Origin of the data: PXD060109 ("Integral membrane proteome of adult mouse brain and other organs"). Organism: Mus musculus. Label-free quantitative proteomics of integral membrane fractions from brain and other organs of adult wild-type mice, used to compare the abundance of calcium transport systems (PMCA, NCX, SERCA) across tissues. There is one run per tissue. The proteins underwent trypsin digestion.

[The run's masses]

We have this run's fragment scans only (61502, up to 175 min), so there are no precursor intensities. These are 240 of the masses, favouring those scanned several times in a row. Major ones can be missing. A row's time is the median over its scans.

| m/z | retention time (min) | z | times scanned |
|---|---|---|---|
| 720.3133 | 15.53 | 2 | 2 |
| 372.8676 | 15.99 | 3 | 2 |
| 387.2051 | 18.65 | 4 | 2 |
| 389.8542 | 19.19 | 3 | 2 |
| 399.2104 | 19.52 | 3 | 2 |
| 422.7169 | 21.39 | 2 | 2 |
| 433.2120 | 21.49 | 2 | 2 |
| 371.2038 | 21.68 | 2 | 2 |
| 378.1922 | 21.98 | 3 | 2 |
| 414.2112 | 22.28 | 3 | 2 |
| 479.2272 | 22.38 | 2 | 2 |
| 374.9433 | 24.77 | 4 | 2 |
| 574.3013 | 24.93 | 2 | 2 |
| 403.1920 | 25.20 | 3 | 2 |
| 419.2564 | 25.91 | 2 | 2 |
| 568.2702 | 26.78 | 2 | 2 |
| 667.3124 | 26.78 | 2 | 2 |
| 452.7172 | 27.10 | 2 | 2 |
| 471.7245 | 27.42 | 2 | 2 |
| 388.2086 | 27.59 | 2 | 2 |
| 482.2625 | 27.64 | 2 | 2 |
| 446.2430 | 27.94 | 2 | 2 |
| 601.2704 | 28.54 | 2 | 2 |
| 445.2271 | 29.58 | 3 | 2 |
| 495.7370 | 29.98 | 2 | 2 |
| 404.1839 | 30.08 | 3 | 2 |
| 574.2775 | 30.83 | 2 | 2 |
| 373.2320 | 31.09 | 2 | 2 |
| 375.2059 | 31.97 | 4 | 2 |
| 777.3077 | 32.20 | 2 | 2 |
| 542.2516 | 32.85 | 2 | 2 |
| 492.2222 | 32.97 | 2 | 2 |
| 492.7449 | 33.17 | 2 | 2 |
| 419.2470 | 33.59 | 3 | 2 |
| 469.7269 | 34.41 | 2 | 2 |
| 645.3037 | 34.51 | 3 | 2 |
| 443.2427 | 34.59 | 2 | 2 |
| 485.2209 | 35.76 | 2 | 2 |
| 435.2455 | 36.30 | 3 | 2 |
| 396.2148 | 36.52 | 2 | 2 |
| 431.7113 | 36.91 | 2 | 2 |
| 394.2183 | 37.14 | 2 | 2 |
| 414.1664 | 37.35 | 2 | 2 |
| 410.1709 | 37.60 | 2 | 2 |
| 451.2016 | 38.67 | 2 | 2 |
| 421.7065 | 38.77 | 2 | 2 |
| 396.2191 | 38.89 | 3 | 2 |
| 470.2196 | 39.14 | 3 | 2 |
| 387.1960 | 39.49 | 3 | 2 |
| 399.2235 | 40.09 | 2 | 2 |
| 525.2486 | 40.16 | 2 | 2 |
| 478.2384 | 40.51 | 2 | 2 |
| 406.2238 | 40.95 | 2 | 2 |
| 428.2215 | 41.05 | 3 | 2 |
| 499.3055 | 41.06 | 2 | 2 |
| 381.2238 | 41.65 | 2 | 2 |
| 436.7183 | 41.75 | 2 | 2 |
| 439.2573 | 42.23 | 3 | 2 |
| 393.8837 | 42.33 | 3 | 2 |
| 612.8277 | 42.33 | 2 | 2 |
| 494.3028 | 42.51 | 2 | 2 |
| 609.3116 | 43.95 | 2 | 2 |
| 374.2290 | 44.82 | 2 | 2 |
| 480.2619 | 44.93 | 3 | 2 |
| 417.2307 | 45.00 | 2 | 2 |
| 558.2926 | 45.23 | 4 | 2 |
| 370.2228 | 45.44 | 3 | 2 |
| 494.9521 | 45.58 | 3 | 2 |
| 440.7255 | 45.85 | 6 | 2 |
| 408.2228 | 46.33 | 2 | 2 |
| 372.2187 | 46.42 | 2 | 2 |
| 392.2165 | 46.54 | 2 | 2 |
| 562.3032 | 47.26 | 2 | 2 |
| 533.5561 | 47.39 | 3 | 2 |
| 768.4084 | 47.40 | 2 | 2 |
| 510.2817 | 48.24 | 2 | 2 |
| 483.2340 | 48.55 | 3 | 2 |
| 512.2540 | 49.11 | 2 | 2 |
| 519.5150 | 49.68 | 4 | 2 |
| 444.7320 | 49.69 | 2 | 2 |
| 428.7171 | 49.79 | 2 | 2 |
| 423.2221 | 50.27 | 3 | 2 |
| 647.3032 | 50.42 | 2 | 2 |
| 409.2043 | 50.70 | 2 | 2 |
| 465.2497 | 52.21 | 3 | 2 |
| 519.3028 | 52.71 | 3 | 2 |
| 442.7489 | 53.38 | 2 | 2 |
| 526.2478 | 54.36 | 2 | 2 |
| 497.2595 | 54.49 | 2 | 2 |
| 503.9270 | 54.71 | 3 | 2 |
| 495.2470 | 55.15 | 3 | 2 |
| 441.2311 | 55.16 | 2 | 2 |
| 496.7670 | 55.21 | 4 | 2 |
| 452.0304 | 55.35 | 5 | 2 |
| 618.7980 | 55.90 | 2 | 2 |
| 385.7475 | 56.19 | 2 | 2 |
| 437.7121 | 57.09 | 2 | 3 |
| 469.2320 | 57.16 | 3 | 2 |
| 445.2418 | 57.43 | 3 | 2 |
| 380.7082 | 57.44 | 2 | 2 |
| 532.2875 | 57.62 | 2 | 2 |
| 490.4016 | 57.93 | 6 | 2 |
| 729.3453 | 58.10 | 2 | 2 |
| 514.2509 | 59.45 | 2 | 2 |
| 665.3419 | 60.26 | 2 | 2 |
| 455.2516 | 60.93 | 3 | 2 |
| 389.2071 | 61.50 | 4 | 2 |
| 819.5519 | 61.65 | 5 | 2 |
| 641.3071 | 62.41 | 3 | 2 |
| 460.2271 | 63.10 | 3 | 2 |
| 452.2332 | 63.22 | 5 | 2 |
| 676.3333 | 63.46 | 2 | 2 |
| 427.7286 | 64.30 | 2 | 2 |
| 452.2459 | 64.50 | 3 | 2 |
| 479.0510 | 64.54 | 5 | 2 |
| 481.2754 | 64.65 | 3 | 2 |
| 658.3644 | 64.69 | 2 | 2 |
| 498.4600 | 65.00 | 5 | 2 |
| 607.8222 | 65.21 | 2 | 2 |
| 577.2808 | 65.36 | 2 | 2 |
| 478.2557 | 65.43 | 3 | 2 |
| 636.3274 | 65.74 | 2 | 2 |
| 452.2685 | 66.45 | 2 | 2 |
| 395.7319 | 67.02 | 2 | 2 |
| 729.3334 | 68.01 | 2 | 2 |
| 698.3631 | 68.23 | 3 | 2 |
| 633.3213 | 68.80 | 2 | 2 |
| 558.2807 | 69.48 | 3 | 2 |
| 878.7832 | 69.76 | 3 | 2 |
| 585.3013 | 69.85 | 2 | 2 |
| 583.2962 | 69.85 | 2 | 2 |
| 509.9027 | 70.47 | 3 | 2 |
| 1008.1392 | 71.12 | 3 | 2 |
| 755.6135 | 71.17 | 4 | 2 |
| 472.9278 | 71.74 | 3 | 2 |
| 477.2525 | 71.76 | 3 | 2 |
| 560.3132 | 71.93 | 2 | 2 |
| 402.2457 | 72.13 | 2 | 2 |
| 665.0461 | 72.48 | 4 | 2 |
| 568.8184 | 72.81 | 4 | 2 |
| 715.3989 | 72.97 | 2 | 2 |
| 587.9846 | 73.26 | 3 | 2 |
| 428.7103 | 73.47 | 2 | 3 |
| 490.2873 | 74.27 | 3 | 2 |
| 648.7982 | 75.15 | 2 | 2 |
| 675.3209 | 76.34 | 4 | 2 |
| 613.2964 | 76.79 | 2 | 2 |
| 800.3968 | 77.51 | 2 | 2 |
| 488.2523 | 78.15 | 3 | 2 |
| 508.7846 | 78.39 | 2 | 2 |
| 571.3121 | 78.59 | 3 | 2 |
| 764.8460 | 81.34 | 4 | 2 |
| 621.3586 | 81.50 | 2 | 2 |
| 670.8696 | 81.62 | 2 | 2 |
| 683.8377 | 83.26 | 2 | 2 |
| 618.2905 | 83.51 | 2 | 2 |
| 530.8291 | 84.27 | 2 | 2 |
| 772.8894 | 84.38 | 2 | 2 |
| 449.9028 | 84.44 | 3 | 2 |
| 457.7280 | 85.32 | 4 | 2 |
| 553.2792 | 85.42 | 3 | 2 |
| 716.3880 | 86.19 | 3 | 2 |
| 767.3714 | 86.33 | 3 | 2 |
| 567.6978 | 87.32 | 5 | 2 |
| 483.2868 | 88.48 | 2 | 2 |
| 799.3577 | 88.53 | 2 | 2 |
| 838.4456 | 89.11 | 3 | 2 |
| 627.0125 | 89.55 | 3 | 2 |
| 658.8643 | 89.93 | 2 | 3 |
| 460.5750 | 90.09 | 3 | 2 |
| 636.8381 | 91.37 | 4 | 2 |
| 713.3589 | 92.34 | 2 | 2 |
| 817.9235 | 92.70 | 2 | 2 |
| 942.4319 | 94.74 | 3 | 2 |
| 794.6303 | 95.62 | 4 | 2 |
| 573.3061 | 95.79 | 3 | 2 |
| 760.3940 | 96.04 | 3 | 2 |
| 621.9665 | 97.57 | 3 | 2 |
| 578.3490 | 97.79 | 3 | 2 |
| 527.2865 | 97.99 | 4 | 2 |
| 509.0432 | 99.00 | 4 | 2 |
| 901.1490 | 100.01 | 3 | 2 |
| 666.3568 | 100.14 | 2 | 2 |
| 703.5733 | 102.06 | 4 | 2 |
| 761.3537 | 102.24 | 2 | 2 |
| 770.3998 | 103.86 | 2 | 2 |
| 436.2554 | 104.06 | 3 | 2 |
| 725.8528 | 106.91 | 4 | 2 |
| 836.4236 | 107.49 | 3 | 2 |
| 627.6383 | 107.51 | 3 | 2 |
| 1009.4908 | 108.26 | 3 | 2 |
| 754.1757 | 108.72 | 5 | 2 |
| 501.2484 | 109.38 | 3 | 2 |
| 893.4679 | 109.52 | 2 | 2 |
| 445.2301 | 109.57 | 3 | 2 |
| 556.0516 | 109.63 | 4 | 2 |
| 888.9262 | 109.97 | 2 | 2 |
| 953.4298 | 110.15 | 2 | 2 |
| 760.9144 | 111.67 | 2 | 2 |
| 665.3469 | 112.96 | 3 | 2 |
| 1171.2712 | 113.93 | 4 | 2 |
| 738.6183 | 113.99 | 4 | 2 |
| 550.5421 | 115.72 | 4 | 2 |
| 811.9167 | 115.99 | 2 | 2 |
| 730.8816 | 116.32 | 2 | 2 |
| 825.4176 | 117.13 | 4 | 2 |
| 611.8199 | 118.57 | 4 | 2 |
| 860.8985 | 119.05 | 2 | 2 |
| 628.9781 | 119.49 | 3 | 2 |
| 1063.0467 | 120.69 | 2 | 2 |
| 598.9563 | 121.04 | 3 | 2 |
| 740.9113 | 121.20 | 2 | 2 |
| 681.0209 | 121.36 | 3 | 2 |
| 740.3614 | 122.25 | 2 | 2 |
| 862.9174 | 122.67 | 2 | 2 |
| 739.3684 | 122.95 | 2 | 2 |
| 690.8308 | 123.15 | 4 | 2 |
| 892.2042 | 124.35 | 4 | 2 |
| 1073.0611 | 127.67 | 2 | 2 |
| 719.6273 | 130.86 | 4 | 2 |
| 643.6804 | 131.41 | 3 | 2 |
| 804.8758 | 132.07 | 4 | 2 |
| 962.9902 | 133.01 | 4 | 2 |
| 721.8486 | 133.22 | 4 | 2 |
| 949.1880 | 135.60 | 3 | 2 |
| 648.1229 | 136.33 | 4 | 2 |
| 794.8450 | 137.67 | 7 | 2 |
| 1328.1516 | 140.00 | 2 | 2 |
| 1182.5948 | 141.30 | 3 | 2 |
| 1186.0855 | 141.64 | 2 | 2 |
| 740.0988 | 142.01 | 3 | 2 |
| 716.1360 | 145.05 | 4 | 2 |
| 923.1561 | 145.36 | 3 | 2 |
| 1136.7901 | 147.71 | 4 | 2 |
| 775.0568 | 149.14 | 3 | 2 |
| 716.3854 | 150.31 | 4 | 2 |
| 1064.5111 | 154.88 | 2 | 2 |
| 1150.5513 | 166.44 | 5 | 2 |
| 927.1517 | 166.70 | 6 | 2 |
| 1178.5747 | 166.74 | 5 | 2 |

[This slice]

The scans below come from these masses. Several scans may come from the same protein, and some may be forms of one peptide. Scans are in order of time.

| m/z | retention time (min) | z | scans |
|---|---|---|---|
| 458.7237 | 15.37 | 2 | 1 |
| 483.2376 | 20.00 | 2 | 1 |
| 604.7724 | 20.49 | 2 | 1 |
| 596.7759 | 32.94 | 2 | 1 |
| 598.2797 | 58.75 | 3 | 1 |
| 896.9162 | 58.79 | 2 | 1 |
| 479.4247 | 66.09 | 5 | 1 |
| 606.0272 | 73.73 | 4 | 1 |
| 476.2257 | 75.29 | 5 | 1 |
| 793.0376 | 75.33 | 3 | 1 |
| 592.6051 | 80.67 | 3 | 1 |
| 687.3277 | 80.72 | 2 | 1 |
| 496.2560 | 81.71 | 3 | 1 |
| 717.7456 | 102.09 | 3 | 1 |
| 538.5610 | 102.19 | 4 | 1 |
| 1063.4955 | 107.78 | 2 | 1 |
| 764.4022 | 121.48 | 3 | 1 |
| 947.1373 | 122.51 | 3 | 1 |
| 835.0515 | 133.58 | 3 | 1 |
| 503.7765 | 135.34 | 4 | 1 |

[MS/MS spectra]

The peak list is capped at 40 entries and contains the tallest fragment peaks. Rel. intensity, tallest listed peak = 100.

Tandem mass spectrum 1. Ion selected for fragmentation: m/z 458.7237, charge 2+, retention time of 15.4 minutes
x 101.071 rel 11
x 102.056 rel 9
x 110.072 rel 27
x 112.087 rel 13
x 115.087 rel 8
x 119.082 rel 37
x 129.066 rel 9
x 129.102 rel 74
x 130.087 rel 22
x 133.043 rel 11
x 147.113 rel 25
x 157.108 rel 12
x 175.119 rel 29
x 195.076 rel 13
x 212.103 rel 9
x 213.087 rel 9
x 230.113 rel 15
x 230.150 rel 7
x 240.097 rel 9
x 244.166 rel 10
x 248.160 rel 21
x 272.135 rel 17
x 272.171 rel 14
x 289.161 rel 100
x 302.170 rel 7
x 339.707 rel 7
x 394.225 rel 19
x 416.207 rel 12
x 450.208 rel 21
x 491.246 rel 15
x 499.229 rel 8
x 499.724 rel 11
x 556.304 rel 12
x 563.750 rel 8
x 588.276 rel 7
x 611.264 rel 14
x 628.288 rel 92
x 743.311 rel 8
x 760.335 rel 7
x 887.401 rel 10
Assigned peaks:
175.119	y1 +R
289.161	y2 +N
760.335	y6
416.207	b3 +RQM
628.288	b5 +PD
157.108	y1-H2O
272.135	y2-NH3
743.311	y6-NH3
611.264	b5-NH3
450.208	precursor-NH3++
101.071	Imm-Q
112.087	Imm-R-NH3
Call: RQMPDNR, probability 0.99

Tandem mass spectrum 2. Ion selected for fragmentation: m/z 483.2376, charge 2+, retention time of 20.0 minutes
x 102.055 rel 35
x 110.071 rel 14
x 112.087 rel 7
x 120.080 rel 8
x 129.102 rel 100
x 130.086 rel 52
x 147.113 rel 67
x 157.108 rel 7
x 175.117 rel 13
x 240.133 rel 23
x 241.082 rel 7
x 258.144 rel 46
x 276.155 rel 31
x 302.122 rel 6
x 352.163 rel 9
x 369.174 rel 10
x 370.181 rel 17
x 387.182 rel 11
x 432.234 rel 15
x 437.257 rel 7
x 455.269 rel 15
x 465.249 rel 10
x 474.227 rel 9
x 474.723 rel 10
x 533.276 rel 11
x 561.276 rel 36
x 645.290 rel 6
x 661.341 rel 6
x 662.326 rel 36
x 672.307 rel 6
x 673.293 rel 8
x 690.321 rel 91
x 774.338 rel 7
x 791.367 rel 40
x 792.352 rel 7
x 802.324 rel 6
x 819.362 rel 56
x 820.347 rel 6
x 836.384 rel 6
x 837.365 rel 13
Assigned peaks:
147.113	y1 +K
276.155	y2 +E
432.234	b3 +RQF
561.276	b4 +E
690.321	b5 +E
819.362	b6 +E
129.102	y1-H2O
130.086	y1-NH3
258.144	y2-H2O
672.307	b5-H2O
673.293	b5-NH3
662.326	a5
791.367	a6
474.227	precursor-H2O++
474.723	precursor-NH3++
102.055	Imm-E
112.087	Imm-R-NH3
120.080	Imm-F
Call: RQFEEEK, probability 0.90

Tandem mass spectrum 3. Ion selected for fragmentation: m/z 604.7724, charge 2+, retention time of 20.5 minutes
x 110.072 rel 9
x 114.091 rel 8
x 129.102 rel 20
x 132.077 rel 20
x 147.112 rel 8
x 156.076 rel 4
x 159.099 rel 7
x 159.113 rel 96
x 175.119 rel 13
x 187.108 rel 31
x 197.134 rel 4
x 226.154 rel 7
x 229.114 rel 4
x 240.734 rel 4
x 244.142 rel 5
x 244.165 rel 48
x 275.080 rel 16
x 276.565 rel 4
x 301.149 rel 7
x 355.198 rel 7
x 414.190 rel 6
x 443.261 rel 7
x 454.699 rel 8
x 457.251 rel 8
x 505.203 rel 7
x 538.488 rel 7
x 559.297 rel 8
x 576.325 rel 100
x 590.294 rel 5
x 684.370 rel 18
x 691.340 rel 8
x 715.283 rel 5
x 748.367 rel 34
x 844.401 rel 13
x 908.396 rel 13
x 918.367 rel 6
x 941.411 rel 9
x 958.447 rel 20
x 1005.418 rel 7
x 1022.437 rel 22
Assigned peaks:
147.112	y1 +K
244.165	y2 +P
443.261	y4 +AQ
590.294	y5 +M(ox)
691.340	y6 +T
748.367	y7 +G
908.396	y8 +C(cam)
454.699	y8++
1022.437	y9 +N
187.108	b2 +SV
301.149	b3 +N
129.102	y1-H2O
226.154	y2-H2O
355.198	y3-NH3
684.370	y7-CH4SO
844.401	y8-CH4SO
1005.418	y9-NH3
159.113	a2
275.080	internal NC(cam)
Call: SVNC(cam)GTM(ox)AQPK, probability 0.99

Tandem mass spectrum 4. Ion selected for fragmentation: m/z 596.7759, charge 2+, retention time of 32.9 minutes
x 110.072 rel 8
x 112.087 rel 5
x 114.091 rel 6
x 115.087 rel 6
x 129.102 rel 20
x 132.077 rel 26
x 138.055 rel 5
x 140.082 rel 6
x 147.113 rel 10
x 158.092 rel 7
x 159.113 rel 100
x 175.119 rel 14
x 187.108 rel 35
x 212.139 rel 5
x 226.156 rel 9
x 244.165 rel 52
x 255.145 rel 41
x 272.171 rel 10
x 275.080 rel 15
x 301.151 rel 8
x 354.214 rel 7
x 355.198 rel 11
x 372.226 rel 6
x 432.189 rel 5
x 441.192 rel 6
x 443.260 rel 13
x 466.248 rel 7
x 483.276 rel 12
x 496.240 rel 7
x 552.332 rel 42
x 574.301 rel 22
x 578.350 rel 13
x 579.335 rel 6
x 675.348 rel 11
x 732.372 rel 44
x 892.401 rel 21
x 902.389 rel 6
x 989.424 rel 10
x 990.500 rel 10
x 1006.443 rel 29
Against scan 3, the neutral mass is about 15.99 Da lighter. The peaks in common include scan 3's b2, b3, y1, y2 and y4. Shifted by that mass: that scan's y5 to 574.301, y6 to 675.348, y7 to 732.372, y8 to 892.401, y9 to 1006.443.
Assigned peaks:
147.113	y1 +K
244.165	y2 +P
372.226	y3 +Q
443.260	y4 +A
574.301	y5 +M
675.348	y6 +T
732.372	y7 +G
892.401	y8 +C(cam)
1006.443	y9 +N
187.108	b2 +SV
301.151	b3 +N
129.102	y1-H2O
226.156	y2-H2O
354.214	y3-H2O
355.198	y3-NH3
989.424	y9-NH3
159.113	a2
275.080	internal NC(cam)
432.189	internal TMAQ
Call: SVNC(cam)GTMAQPK, probability 0.99

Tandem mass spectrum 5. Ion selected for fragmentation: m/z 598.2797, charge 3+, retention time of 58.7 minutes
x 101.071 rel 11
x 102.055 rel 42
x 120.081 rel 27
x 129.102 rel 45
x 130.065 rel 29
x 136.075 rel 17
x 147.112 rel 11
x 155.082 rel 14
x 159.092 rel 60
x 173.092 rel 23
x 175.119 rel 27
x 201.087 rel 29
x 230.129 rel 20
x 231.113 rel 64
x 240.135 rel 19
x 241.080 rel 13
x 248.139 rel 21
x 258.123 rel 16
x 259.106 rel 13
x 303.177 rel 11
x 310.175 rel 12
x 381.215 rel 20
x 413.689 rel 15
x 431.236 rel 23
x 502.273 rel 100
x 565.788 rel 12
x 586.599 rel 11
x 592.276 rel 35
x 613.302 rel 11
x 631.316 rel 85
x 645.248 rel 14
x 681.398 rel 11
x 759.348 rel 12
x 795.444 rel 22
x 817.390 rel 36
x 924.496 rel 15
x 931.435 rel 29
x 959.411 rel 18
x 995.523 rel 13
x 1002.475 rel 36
Assigned peaks:
175.119	y1 +R
303.177	y2 +Q
431.236	y3 +Q
502.273	y4 +A
631.316	y5 +E
817.390	y6 +W
931.435	y7 +N
1002.475	y8 +A
565.788	y9++ +K
759.348	y12++ +EEE
613.302	y5-H2O
258.123	b2-H2O
259.106	b2-NH3
645.248	b5-H2O
959.411	b8-NH3
101.071	a1
248.139	a2
592.276	precursor-H2O+++
173.092	internal EA-CO
201.087	internal EA
102.055	Imm-E
120.081	Imm-F
159.092	Imm-W
Call: QFEEEKANWEAQQR, probability 0.99

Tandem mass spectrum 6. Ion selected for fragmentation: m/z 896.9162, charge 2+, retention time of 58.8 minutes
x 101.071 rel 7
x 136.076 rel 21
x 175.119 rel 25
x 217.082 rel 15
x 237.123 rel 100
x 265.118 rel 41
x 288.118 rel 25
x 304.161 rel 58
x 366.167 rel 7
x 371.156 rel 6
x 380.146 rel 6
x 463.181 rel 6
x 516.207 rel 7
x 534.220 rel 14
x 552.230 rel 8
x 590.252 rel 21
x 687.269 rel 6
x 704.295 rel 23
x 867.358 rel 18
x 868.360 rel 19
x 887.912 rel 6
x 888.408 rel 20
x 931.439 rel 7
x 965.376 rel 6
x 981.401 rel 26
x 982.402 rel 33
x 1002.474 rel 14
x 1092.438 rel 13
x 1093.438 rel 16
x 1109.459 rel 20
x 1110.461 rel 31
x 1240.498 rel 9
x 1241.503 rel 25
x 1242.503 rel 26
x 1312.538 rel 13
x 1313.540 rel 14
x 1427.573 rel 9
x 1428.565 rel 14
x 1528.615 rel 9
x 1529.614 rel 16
The same neutral mass as scan 5, in a different charge state and at about the same time. The peaks in common include that scan's y1, y7 and y8.
Assigned peaks:
175.119	y1 +R
931.439	y7
1002.474	y8 +A
534.220	b4
516.207	b4-H2O
101.071	a1
887.912	precursor-H2O++
888.408	precursor-NH3++
Call: QFEEEKANWEAQQR, probability 0.90
Another precursor seems to contribute: TYTDAMQNYNGNDER (2+), giving b2 265.118, y2 304.161, b3 366.167, b5 552.230, y5 590.252, y6 704.295, y7 867.358, y8 981.401, y9 1109.459, y10 1240.498

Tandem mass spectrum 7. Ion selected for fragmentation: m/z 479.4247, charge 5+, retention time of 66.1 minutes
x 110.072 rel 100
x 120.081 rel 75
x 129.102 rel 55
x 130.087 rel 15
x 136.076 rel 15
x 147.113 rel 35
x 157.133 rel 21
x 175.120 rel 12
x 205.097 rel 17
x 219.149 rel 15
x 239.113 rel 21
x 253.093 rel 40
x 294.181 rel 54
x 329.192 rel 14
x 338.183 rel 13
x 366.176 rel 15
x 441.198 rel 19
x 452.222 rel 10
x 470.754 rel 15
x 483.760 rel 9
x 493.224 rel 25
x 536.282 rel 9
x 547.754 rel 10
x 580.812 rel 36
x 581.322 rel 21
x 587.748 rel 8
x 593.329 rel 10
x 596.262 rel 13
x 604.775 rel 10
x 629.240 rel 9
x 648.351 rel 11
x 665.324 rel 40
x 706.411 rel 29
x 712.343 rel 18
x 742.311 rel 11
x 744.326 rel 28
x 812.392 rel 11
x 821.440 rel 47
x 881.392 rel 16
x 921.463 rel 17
Assigned peaks:
175.120	y1 +R
338.183	y2 +Y
452.222	y3 +N
744.326	y5 +YE
881.392	y6 +H
441.198	y6++
547.754	y8++ +NV
604.775	y9++ +N
239.113	b2 +TH
629.240	b5 +M(ox)QD
742.311	b6 +L
493.224	b8++ +KD
596.262	y9-NH3++
110.072	Imm-H
136.076	Imm-Y
Call: THM(ox)QDLKDVTNNVHYENYR, probability 0.99
Another precursor seems to contribute: HDIIGEFK (2+), giving y1 147.113, b2 253.093, y2 294.181, b3 366.176, b5 536.282, y5 593.329, b6 665.324, y6 706.411, b7 812.392, y7 821.440

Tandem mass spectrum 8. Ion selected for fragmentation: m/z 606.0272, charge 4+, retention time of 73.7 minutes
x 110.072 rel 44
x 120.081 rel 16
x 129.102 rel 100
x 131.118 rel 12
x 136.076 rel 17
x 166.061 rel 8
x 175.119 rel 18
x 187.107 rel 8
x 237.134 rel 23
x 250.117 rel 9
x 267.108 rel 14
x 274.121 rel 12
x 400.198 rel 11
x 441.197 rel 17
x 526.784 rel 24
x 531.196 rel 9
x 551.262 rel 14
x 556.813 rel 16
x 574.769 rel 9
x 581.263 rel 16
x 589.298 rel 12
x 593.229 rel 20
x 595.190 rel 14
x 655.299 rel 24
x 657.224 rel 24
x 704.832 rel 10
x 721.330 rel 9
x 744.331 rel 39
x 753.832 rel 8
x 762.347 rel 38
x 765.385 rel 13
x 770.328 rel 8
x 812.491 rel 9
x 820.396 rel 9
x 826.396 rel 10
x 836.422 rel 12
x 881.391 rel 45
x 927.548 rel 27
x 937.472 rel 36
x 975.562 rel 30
Compared with scan 7, this peptide measures about 27.99 Da heavier. Shared peaks include scan 7's y1, y5, y6 and y6++. Shifted by that mass: scan 7's b2 to 267.108, b5 to 657.224.
Assigned peaks:
175.119	y1 +R
581.263	y4 +ENY
744.331	y5 +Y
881.391	y6 +H
441.197	y6++
655.299	y10++
704.832	y11++ +V
762.347	y12++ +D
826.396	y13++ +K
551.262	y13+++
267.108	b2 +(fo)-TH
657.224	b5 +M(ox)QD
721.330	b12++
753.832	y12-NH3++
593.229	b5-CH4SO
237.134	internal VH
400.198	internal VHY
110.072	Imm-H
136.076	Imm-Y
Call: (fo)-THM(ox)QDLKDVTNNVHYENYR, probability 0.55 or T(fo)HM(ox)QDLKDVTNNVHYENYR, probability 0.30
The fragments leave the site open.

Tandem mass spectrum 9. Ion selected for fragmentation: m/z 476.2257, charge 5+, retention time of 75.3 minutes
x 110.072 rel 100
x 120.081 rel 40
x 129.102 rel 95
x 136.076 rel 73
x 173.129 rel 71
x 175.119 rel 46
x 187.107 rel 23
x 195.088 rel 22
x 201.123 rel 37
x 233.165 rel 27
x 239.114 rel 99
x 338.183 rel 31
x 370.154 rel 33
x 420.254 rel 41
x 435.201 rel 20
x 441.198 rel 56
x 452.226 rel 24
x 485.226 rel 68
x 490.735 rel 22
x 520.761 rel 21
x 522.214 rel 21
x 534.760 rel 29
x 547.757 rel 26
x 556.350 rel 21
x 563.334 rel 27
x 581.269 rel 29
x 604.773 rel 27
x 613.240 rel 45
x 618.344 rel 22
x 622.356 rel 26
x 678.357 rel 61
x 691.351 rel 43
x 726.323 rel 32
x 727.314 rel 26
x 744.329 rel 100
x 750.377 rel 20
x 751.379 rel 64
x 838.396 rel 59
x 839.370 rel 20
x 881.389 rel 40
Relative to scan 7, the neutral mass is about 15.99 Da lighter. Recurring here: scan 7's y1, y2, y3, y5, y6, y6++, y8++ and y9++. Shifted by that mass, divided by the ion's charge: that scan's b5 to 613.240, b6 to 726.323, b8++ to 485.226.
Assigned peaks:
175.119	y1 +R
338.183	y2 +Y
452.226	y3 +N
581.269	y4 +E
744.329	y5 +Y
881.389	y6 +H
441.198	y6++
490.735	y7++ +V
547.757	y8++ +N
604.773	y9++ +N
239.114	b2 +TH
370.154	b3 +M
613.240	b5 +QD
726.323	b6 +L
485.226	b8++ +KD
534.760	b9++ +V
435.201	y3-NH3
173.129	internal VT-CO
201.123	internal VT
110.072	Imm-H
136.076	Imm-Y
Call: THMQDLKDVTNNVHYENYR, probability 0.99

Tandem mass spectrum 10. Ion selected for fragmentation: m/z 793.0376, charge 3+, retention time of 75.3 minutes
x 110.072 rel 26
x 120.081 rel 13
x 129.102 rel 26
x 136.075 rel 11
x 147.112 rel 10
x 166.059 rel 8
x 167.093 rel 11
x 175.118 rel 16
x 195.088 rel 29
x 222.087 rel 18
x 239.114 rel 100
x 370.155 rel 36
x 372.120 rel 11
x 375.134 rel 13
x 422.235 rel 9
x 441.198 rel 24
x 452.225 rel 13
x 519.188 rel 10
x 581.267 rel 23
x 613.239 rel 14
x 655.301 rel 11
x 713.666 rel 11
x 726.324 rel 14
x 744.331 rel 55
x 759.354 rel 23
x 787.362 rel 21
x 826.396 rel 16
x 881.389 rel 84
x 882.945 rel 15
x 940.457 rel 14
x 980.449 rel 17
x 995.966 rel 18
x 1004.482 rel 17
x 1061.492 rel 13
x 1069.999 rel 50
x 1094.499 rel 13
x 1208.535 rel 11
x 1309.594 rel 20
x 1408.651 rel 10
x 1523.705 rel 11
The same neutral mass as scan 9, at another charge and at about the same time. Recurring here: scan 9's b5, b6, y1, y3, y4, y5, y6 and y6++.
Assigned peaks:
175.118	y1 +R
452.225	y3 +NY
581.267	y4 +E
744.331	y5 +Y
881.389	y6 +H
441.198	y6++
980.449	y7 +V
1094.499	y8 +N
1208.535	y9 +N
1309.594	y10 +T
655.301	y10++
1408.651	y11 +V
826.396	y13++ +KD
882.945	y14++ +L
940.457	y15++ +D
1004.482	y16++ +Q
1069.999	y17++ +M
713.666	y17+++
759.354	y18+++ +H
239.114	b2 +TH
370.155	b3 +M
613.239	b5 +QD
726.324	b6 +L
995.966	y16-NH3++
1061.492	y17-NH3++
787.362	precursor-NH3+++
375.134	internal MQD
110.072	Imm-H
136.075	Imm-Y
Call: THMQDLKDVTNNVHYENYR, probability 0.99

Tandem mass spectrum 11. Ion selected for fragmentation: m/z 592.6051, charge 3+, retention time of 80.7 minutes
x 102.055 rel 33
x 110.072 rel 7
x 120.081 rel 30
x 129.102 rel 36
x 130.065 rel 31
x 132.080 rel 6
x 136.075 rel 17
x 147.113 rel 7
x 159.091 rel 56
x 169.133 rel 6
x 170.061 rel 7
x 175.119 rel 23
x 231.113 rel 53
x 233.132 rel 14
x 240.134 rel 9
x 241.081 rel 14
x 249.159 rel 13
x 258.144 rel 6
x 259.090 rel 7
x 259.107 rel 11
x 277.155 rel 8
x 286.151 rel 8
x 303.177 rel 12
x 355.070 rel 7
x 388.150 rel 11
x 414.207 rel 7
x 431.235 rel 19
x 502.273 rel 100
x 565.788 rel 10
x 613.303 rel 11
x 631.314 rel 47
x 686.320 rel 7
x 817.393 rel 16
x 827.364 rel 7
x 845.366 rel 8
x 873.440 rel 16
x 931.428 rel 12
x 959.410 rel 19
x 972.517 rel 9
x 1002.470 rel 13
Relative to scan 5, this peptide measures about 17.02 Da lighter. The peaks in common include scan 5's y2, y3, y4, y5, y6, y7, y8 and y9++.
Assigned peaks:
175.119	y1 +R
303.177	y2 +Q
431.235	y3 +Q
502.273	y4 +A
631.314	y5 +E
817.393	y6 +W
931.428	y7 +N
1002.470	y8 +A
565.788	y9++ +K
259.107	b2 +(pyro)-QF
388.150	b3 +E
845.366	b7
959.410	b8 +N
286.151	y2-NH3
414.207	y3-NH3
613.303	y5-H2O
686.320	y11-NH3++
231.113	a2
240.134	internal EK-H2O
241.081	internal EE-H2O
258.144	internal EK
259.090	internal EE
102.055	Imm-E
120.081	Imm-F
159.091	Imm-W
Call: (pyro)-QFEEEKANWEAQQR, probability 0.99

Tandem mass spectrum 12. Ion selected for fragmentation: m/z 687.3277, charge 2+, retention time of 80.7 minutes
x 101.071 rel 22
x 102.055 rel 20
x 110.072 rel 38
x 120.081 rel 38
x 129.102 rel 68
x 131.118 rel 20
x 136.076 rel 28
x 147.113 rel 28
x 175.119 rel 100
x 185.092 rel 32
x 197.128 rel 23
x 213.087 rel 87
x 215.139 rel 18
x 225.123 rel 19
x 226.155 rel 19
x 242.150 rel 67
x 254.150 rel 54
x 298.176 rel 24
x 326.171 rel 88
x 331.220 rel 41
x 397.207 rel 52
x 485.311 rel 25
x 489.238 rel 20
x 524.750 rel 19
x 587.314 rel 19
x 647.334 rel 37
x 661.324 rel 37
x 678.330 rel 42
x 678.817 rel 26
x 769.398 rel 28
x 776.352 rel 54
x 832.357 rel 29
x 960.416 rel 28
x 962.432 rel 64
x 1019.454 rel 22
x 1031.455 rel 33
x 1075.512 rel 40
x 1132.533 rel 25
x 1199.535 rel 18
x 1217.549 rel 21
Assigned peaks:
175.119	y1 +R
331.220	y2 +R
524.750	y8++
213.087	b2 +(fo)-SP
326.171	b3 +L
397.207	b4 +A
1199.535	b10
832.357	y6-NH3
960.416	y7-NH3
1031.455	y8-NH3
185.092	a2
298.176	a3
678.817	precursor-NH3++
101.071	Imm-Q
102.055	Imm-E
Call: (fo)-SPLAQMEEERR, probability 0.65 or S(fo)PLAQMEEERR, probability 0.20
The fragments leave the site open.

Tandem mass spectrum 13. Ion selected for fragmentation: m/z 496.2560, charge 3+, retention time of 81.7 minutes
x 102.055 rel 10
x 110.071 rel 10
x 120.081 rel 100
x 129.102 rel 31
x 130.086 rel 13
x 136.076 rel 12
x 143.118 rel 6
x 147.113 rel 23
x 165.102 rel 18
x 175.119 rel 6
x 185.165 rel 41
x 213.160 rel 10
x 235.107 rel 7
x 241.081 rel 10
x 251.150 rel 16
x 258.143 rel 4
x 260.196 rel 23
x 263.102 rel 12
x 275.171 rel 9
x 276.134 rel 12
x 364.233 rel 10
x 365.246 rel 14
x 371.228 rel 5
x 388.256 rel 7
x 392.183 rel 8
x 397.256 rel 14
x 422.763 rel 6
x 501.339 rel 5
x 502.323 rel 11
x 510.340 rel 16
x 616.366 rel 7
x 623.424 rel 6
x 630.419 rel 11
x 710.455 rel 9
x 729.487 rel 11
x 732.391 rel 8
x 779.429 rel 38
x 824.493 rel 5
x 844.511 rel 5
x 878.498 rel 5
Assigned peaks:
147.113	y1 +K
260.196	y2 +L
397.256	y3 +H
510.340	y4 +L
623.424	y5 +L
710.455	y6 +S
824.493	y7 +N
276.134	b2 +FQ
129.102	y1-H2O
130.086	y1-NH3
251.150	internal LH
364.233	internal LLH
102.055	Imm-E
110.071	Imm-H
120.081	Imm-F
Call: FQEEENSLLHLK, probability 0.99
Another precursor seems to contribute: FDVKIEIK (2+), giving b2 263.102, y4 502.323, y5 630.419, y6 729.487, b6 732.391, y7 844.511

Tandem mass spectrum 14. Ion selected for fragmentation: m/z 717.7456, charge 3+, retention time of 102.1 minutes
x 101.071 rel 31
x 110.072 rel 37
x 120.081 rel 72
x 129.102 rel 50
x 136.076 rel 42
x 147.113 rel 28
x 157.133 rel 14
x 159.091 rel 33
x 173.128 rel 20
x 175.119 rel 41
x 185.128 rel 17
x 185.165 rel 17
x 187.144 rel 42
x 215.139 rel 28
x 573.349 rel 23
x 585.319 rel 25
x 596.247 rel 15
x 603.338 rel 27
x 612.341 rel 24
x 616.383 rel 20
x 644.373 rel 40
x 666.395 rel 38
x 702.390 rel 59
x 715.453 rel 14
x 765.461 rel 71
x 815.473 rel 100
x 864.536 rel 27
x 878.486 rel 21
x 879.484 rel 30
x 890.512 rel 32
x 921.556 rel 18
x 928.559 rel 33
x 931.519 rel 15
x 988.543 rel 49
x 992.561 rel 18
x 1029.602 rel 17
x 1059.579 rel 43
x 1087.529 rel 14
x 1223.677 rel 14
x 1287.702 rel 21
Assigned peaks:
175.119	y1 +R
573.349	y5
702.390	y6 +E
815.473	y7 +I
928.559	y8 +I
1029.602	y9 +T
1287.702	y12 +GSN
666.395	b6
765.461	b7 +V
864.536	b8 +V
921.556	b9 +G
1223.677	b12 +SNT
612.341	b12++
603.338	b12-H2O++
157.133	internal LA-CO
185.128	internal LA
187.144	internal TI-CO
215.139	internal TI
Call: DRLPLAVVGSNTIIEVNGKR, probability 0.99

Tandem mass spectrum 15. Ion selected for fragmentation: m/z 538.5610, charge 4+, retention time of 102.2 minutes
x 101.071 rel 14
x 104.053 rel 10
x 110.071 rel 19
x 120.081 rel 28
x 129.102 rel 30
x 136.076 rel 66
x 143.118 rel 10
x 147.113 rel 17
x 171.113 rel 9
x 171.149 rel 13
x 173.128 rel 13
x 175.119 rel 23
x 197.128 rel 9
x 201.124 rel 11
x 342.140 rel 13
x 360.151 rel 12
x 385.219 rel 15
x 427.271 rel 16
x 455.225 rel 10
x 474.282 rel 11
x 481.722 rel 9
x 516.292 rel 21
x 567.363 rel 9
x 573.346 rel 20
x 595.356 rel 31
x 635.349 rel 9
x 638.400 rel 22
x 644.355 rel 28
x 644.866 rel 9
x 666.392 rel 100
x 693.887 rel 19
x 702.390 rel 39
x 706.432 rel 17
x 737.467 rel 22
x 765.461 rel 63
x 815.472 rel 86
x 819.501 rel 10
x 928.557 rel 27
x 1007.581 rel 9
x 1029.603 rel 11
Same neutral mass as scan 14, at another charge and at about the same time. Shared peaks include scan 14's b6, b7, y1, y5, y6, y7, y8 and y9.
Assigned peaks:
175.119	y1 +R
474.282	y4 +NGK
573.346	y5 +V
702.390	y6 +E
815.472	y7 +I
928.557	y8 +I
1029.603	y9 +T
644.355	y12++ +GSN
693.887	y13++ +V
385.219	b3 +DRL
595.356	b5 +PL
666.392	b6 +A
765.461	b7 +V
635.349	y12-H2O++
567.363	a5
638.400	a6
737.467	a7
143.118	internal AV-CO
171.113	internal AV
360.151	internal GSNT
Call: DRLPLAVVGSNTIIEVNGKR, probability 0.99

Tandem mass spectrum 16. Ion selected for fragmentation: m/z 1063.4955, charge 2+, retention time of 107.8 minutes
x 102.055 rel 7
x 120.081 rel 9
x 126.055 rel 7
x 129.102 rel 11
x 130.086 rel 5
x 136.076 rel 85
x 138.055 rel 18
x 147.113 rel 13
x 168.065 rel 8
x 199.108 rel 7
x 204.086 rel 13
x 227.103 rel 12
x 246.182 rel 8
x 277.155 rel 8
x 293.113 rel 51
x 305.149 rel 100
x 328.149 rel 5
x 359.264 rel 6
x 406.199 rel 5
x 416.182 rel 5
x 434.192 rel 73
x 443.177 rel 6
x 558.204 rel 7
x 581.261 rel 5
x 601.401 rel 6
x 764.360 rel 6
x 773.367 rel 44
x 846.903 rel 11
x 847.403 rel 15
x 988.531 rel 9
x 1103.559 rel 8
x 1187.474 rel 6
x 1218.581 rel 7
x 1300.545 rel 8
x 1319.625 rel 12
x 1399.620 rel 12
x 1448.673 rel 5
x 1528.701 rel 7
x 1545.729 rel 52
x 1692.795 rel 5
Assigned peaks:
147.113	y1 +K
246.182	y2 +V
359.264	y3 +L
601.401	y5 +NK
988.531	y8 +EEE
1103.559	y9 +D
1218.581	y10 +D
1319.625	y11 +T
1448.673	y12 +E
1545.729	y13 +P
773.367	y13++
1692.795	y14 +F
846.903	y14++
305.149	b2 +(fo)-IY
434.192	b3 +E
581.261	b4 +F
129.102	y1-H2O
130.086	y1-NH3
1528.701	y13-NH3
764.360	y13-H2O++
416.182	b3-H2O
277.155	a2
406.199	a3
199.108	internal PE-CO
227.103	internal PE
293.113	internal YE
328.149	internal PET
443.177	internal PETD
558.204	internal PETDD
102.055	Imm-E
120.081	Imm-F
136.076	Imm-Y
847.403	y14++ iso1
Call: (fo)-IYEFPETDDEEENKLVK, probability 0.85

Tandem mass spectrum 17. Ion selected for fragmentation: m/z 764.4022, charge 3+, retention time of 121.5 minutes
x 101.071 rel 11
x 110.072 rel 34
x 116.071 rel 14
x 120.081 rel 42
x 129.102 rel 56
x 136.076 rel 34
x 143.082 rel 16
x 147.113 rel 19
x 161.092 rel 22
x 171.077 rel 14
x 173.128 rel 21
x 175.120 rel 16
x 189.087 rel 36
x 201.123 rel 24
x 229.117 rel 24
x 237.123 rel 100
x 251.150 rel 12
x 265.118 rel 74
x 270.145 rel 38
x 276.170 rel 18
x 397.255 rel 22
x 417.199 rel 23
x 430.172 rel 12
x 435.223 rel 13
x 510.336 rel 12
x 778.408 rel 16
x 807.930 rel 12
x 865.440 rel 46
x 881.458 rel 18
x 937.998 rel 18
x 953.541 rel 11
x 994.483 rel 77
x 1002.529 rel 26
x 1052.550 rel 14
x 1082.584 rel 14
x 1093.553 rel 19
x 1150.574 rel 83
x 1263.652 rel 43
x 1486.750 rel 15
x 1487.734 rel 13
Relative to scan 13, the neutral mass is about 804.44 Da heavier. Recurring here: scan 13's y1, y3 and y4.
Assigned peaks:
147.113	y1 +K
397.255	y3 +HL
510.336	y4 +L
953.541	y8
1082.584	y9 +E
1486.750	y12 +FQE
807.930	y13++ +K
881.458	y14++ +F
937.998	y15++ +I
1002.529	y16++ +E
189.087	b2 +ST
417.199	b4 +VE
129.102	y1-H2O
171.077	b2-H2O
270.145	b3-H2O
161.092	a2
101.071	Imm-Q
110.072	Imm-H
120.081	Imm-F
Call: STVEIFKFQEEENSLLHLK, probability 0.99

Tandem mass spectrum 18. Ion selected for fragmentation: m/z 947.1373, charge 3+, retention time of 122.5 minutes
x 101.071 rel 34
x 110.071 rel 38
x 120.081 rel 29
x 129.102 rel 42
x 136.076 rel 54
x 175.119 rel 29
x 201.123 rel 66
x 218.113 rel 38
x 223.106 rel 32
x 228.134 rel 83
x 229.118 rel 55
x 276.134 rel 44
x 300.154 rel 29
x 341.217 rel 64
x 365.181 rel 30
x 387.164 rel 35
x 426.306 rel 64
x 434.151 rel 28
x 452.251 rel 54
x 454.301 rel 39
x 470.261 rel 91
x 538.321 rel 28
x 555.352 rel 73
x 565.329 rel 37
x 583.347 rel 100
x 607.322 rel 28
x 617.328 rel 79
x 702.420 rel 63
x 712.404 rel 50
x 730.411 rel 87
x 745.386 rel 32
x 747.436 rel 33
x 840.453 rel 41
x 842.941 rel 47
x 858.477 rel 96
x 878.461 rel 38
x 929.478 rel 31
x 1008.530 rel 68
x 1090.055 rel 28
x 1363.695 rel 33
Assigned peaks:
842.941	y15++
878.461	y16++ +A
1008.530	y18++ +FI
1090.055	y19++ +Y
228.134	b2 +VQ
129.102	y1-H2O
101.071	Imm-Q
110.071	Imm-H
120.081	Imm-F
136.076	Imm-Y
Call: VQC(cam)C(cam)LYFIAPSGHGLKPLDIEFM(ox)K, probability 0.60

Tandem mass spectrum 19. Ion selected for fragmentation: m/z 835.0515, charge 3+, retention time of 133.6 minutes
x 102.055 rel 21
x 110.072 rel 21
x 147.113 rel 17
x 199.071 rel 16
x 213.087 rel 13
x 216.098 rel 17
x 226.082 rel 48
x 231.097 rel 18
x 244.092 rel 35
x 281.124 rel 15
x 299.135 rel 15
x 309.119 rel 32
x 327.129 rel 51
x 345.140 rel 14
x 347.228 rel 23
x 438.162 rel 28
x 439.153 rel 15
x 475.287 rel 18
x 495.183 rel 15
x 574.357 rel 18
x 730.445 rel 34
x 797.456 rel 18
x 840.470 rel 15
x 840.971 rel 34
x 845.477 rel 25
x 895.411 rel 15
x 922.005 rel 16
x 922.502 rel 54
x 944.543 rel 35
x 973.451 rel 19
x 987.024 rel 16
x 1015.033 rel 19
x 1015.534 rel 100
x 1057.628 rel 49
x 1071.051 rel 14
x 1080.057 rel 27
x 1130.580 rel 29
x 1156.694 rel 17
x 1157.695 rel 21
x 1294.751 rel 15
Assigned peaks:
895.411	y15++
973.451	y17++ +GV
102.055	Imm-E
110.072	Imm-H
Call: (pyro)-QYPWGVAEVENGEHC(cam)DFTILR, probability 0.60

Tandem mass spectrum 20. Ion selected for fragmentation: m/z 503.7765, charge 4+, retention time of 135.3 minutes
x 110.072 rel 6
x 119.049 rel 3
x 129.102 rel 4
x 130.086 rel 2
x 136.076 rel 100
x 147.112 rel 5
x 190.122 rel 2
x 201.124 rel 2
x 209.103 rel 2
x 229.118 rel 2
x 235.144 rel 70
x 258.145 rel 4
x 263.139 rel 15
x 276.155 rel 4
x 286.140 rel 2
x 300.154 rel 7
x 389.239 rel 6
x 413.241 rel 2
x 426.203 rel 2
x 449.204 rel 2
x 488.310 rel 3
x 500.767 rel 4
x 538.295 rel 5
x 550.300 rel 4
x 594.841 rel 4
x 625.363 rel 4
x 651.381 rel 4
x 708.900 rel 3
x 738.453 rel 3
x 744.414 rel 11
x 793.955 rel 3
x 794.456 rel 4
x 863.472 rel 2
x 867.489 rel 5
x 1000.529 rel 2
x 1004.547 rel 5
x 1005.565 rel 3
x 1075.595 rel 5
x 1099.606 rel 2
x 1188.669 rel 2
Assigned peaks:
147.112	y1 +K
276.155	y2 +E
389.239	y3 +L
488.310	y4 +V
625.363	y5 +H
738.453	y6 +I
867.489	y7 +E
1004.547	y8 +H
1075.595	y9 +A
538.295	y9++
1188.669	y10 +L
594.841	y10++
651.381	y11++ +I
708.900	y12++ +D
744.414	y13++ +A
793.955	y14++ +V
263.139	b2 +YV
426.203	b3 +Y
129.102	y1-H2O
130.086	y1-NH3
258.145	y2-H2O
235.144	a2
201.124	internal DI-CO
209.103	internal AH
229.118	internal DI
286.140	internal VAD
300.154	internal ADI
413.241	internal ADIL
449.204	internal YVAD
110.072	Imm-H
136.076	Imm-Y
794.456	y14++ iso1
Call: YVYVADILAHEIHVLEK, probability 0.99

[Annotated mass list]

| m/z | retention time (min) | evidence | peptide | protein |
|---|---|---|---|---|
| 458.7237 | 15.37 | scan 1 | RQMPDNR | Septin7 |
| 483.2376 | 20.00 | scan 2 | RQFEEEK | Septin7 |
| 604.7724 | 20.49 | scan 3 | SVNC(cam)GTM(ox)AQPK | Septin7 |
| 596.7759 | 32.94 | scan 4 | SVNC(cam)GTMAQPK | Septin7 |
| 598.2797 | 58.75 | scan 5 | QFEEEKANWEAQQR | Septin7 |
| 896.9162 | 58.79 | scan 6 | QFEEEKANWEAQQR | Septin7 |
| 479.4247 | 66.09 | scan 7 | THM(ox)QDLKDVTNNVHYENYR | Septin7 |
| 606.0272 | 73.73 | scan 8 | (fo)-THM(ox)QDLKDVTNNVHYENYR (site uncertain) | Septin7 |
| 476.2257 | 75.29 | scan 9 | THMQDLKDVTNNVHYENYR | Septin7 |
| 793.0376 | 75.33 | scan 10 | THMQDLKDVTNNVHYENYR | Septin7 |
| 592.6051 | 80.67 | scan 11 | (pyro)-QFEEEKANWEAQQR | Septin7 |
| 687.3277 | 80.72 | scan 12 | (fo)-SPLAQMEEERR (site uncertain) | Septin7 |
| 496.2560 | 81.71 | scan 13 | FQEEENSLLHLK | Pon2 |
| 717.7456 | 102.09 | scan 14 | DRLPLAVVGSNTIIEVNGKR | Septin7 |
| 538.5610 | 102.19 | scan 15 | DRLPLAVVGSNTIIEVNGKR | Septin7 |
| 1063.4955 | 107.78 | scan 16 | (fo)-IYEFPETDDEEENKLVK | Septin7 |
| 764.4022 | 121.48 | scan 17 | STVEIFKFQEEENSLLHLK | Pon2 |
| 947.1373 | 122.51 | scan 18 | VQC(cam)C(cam)LYFIAPSGHGLKPLDIEFM(ox)K (uncertain) | Septin7, if the peptide is right |
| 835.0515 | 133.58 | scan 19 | (pyro)-QYPWGVAEVENGEHC(cam)DFTILR (uncertain) | Septin7, if the peptide is right |
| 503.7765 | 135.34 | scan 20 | YVYVADILAHEIHVLEK | Pon2 |

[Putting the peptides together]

- Scans 1, 2, 3, 4, 5, 6, 7, 8, 9, 10, 11, 12, 14, 15 and 16: 8 peptides of Septin-7 (Septin7, O55131). These scans cover residues 14-24, 150-156, 221-237, 241-260, 291-309, 333-343 and 401-415 of its 436 residues. Scans 18 and 19 may belong here too.
- Scans 13, 17 and 20: 3 peptides of Serum paraoxonase/arylesterase 2 (Pon2, Q62086). These scans cover residues 138-156 and 233-249 of its 354 residues.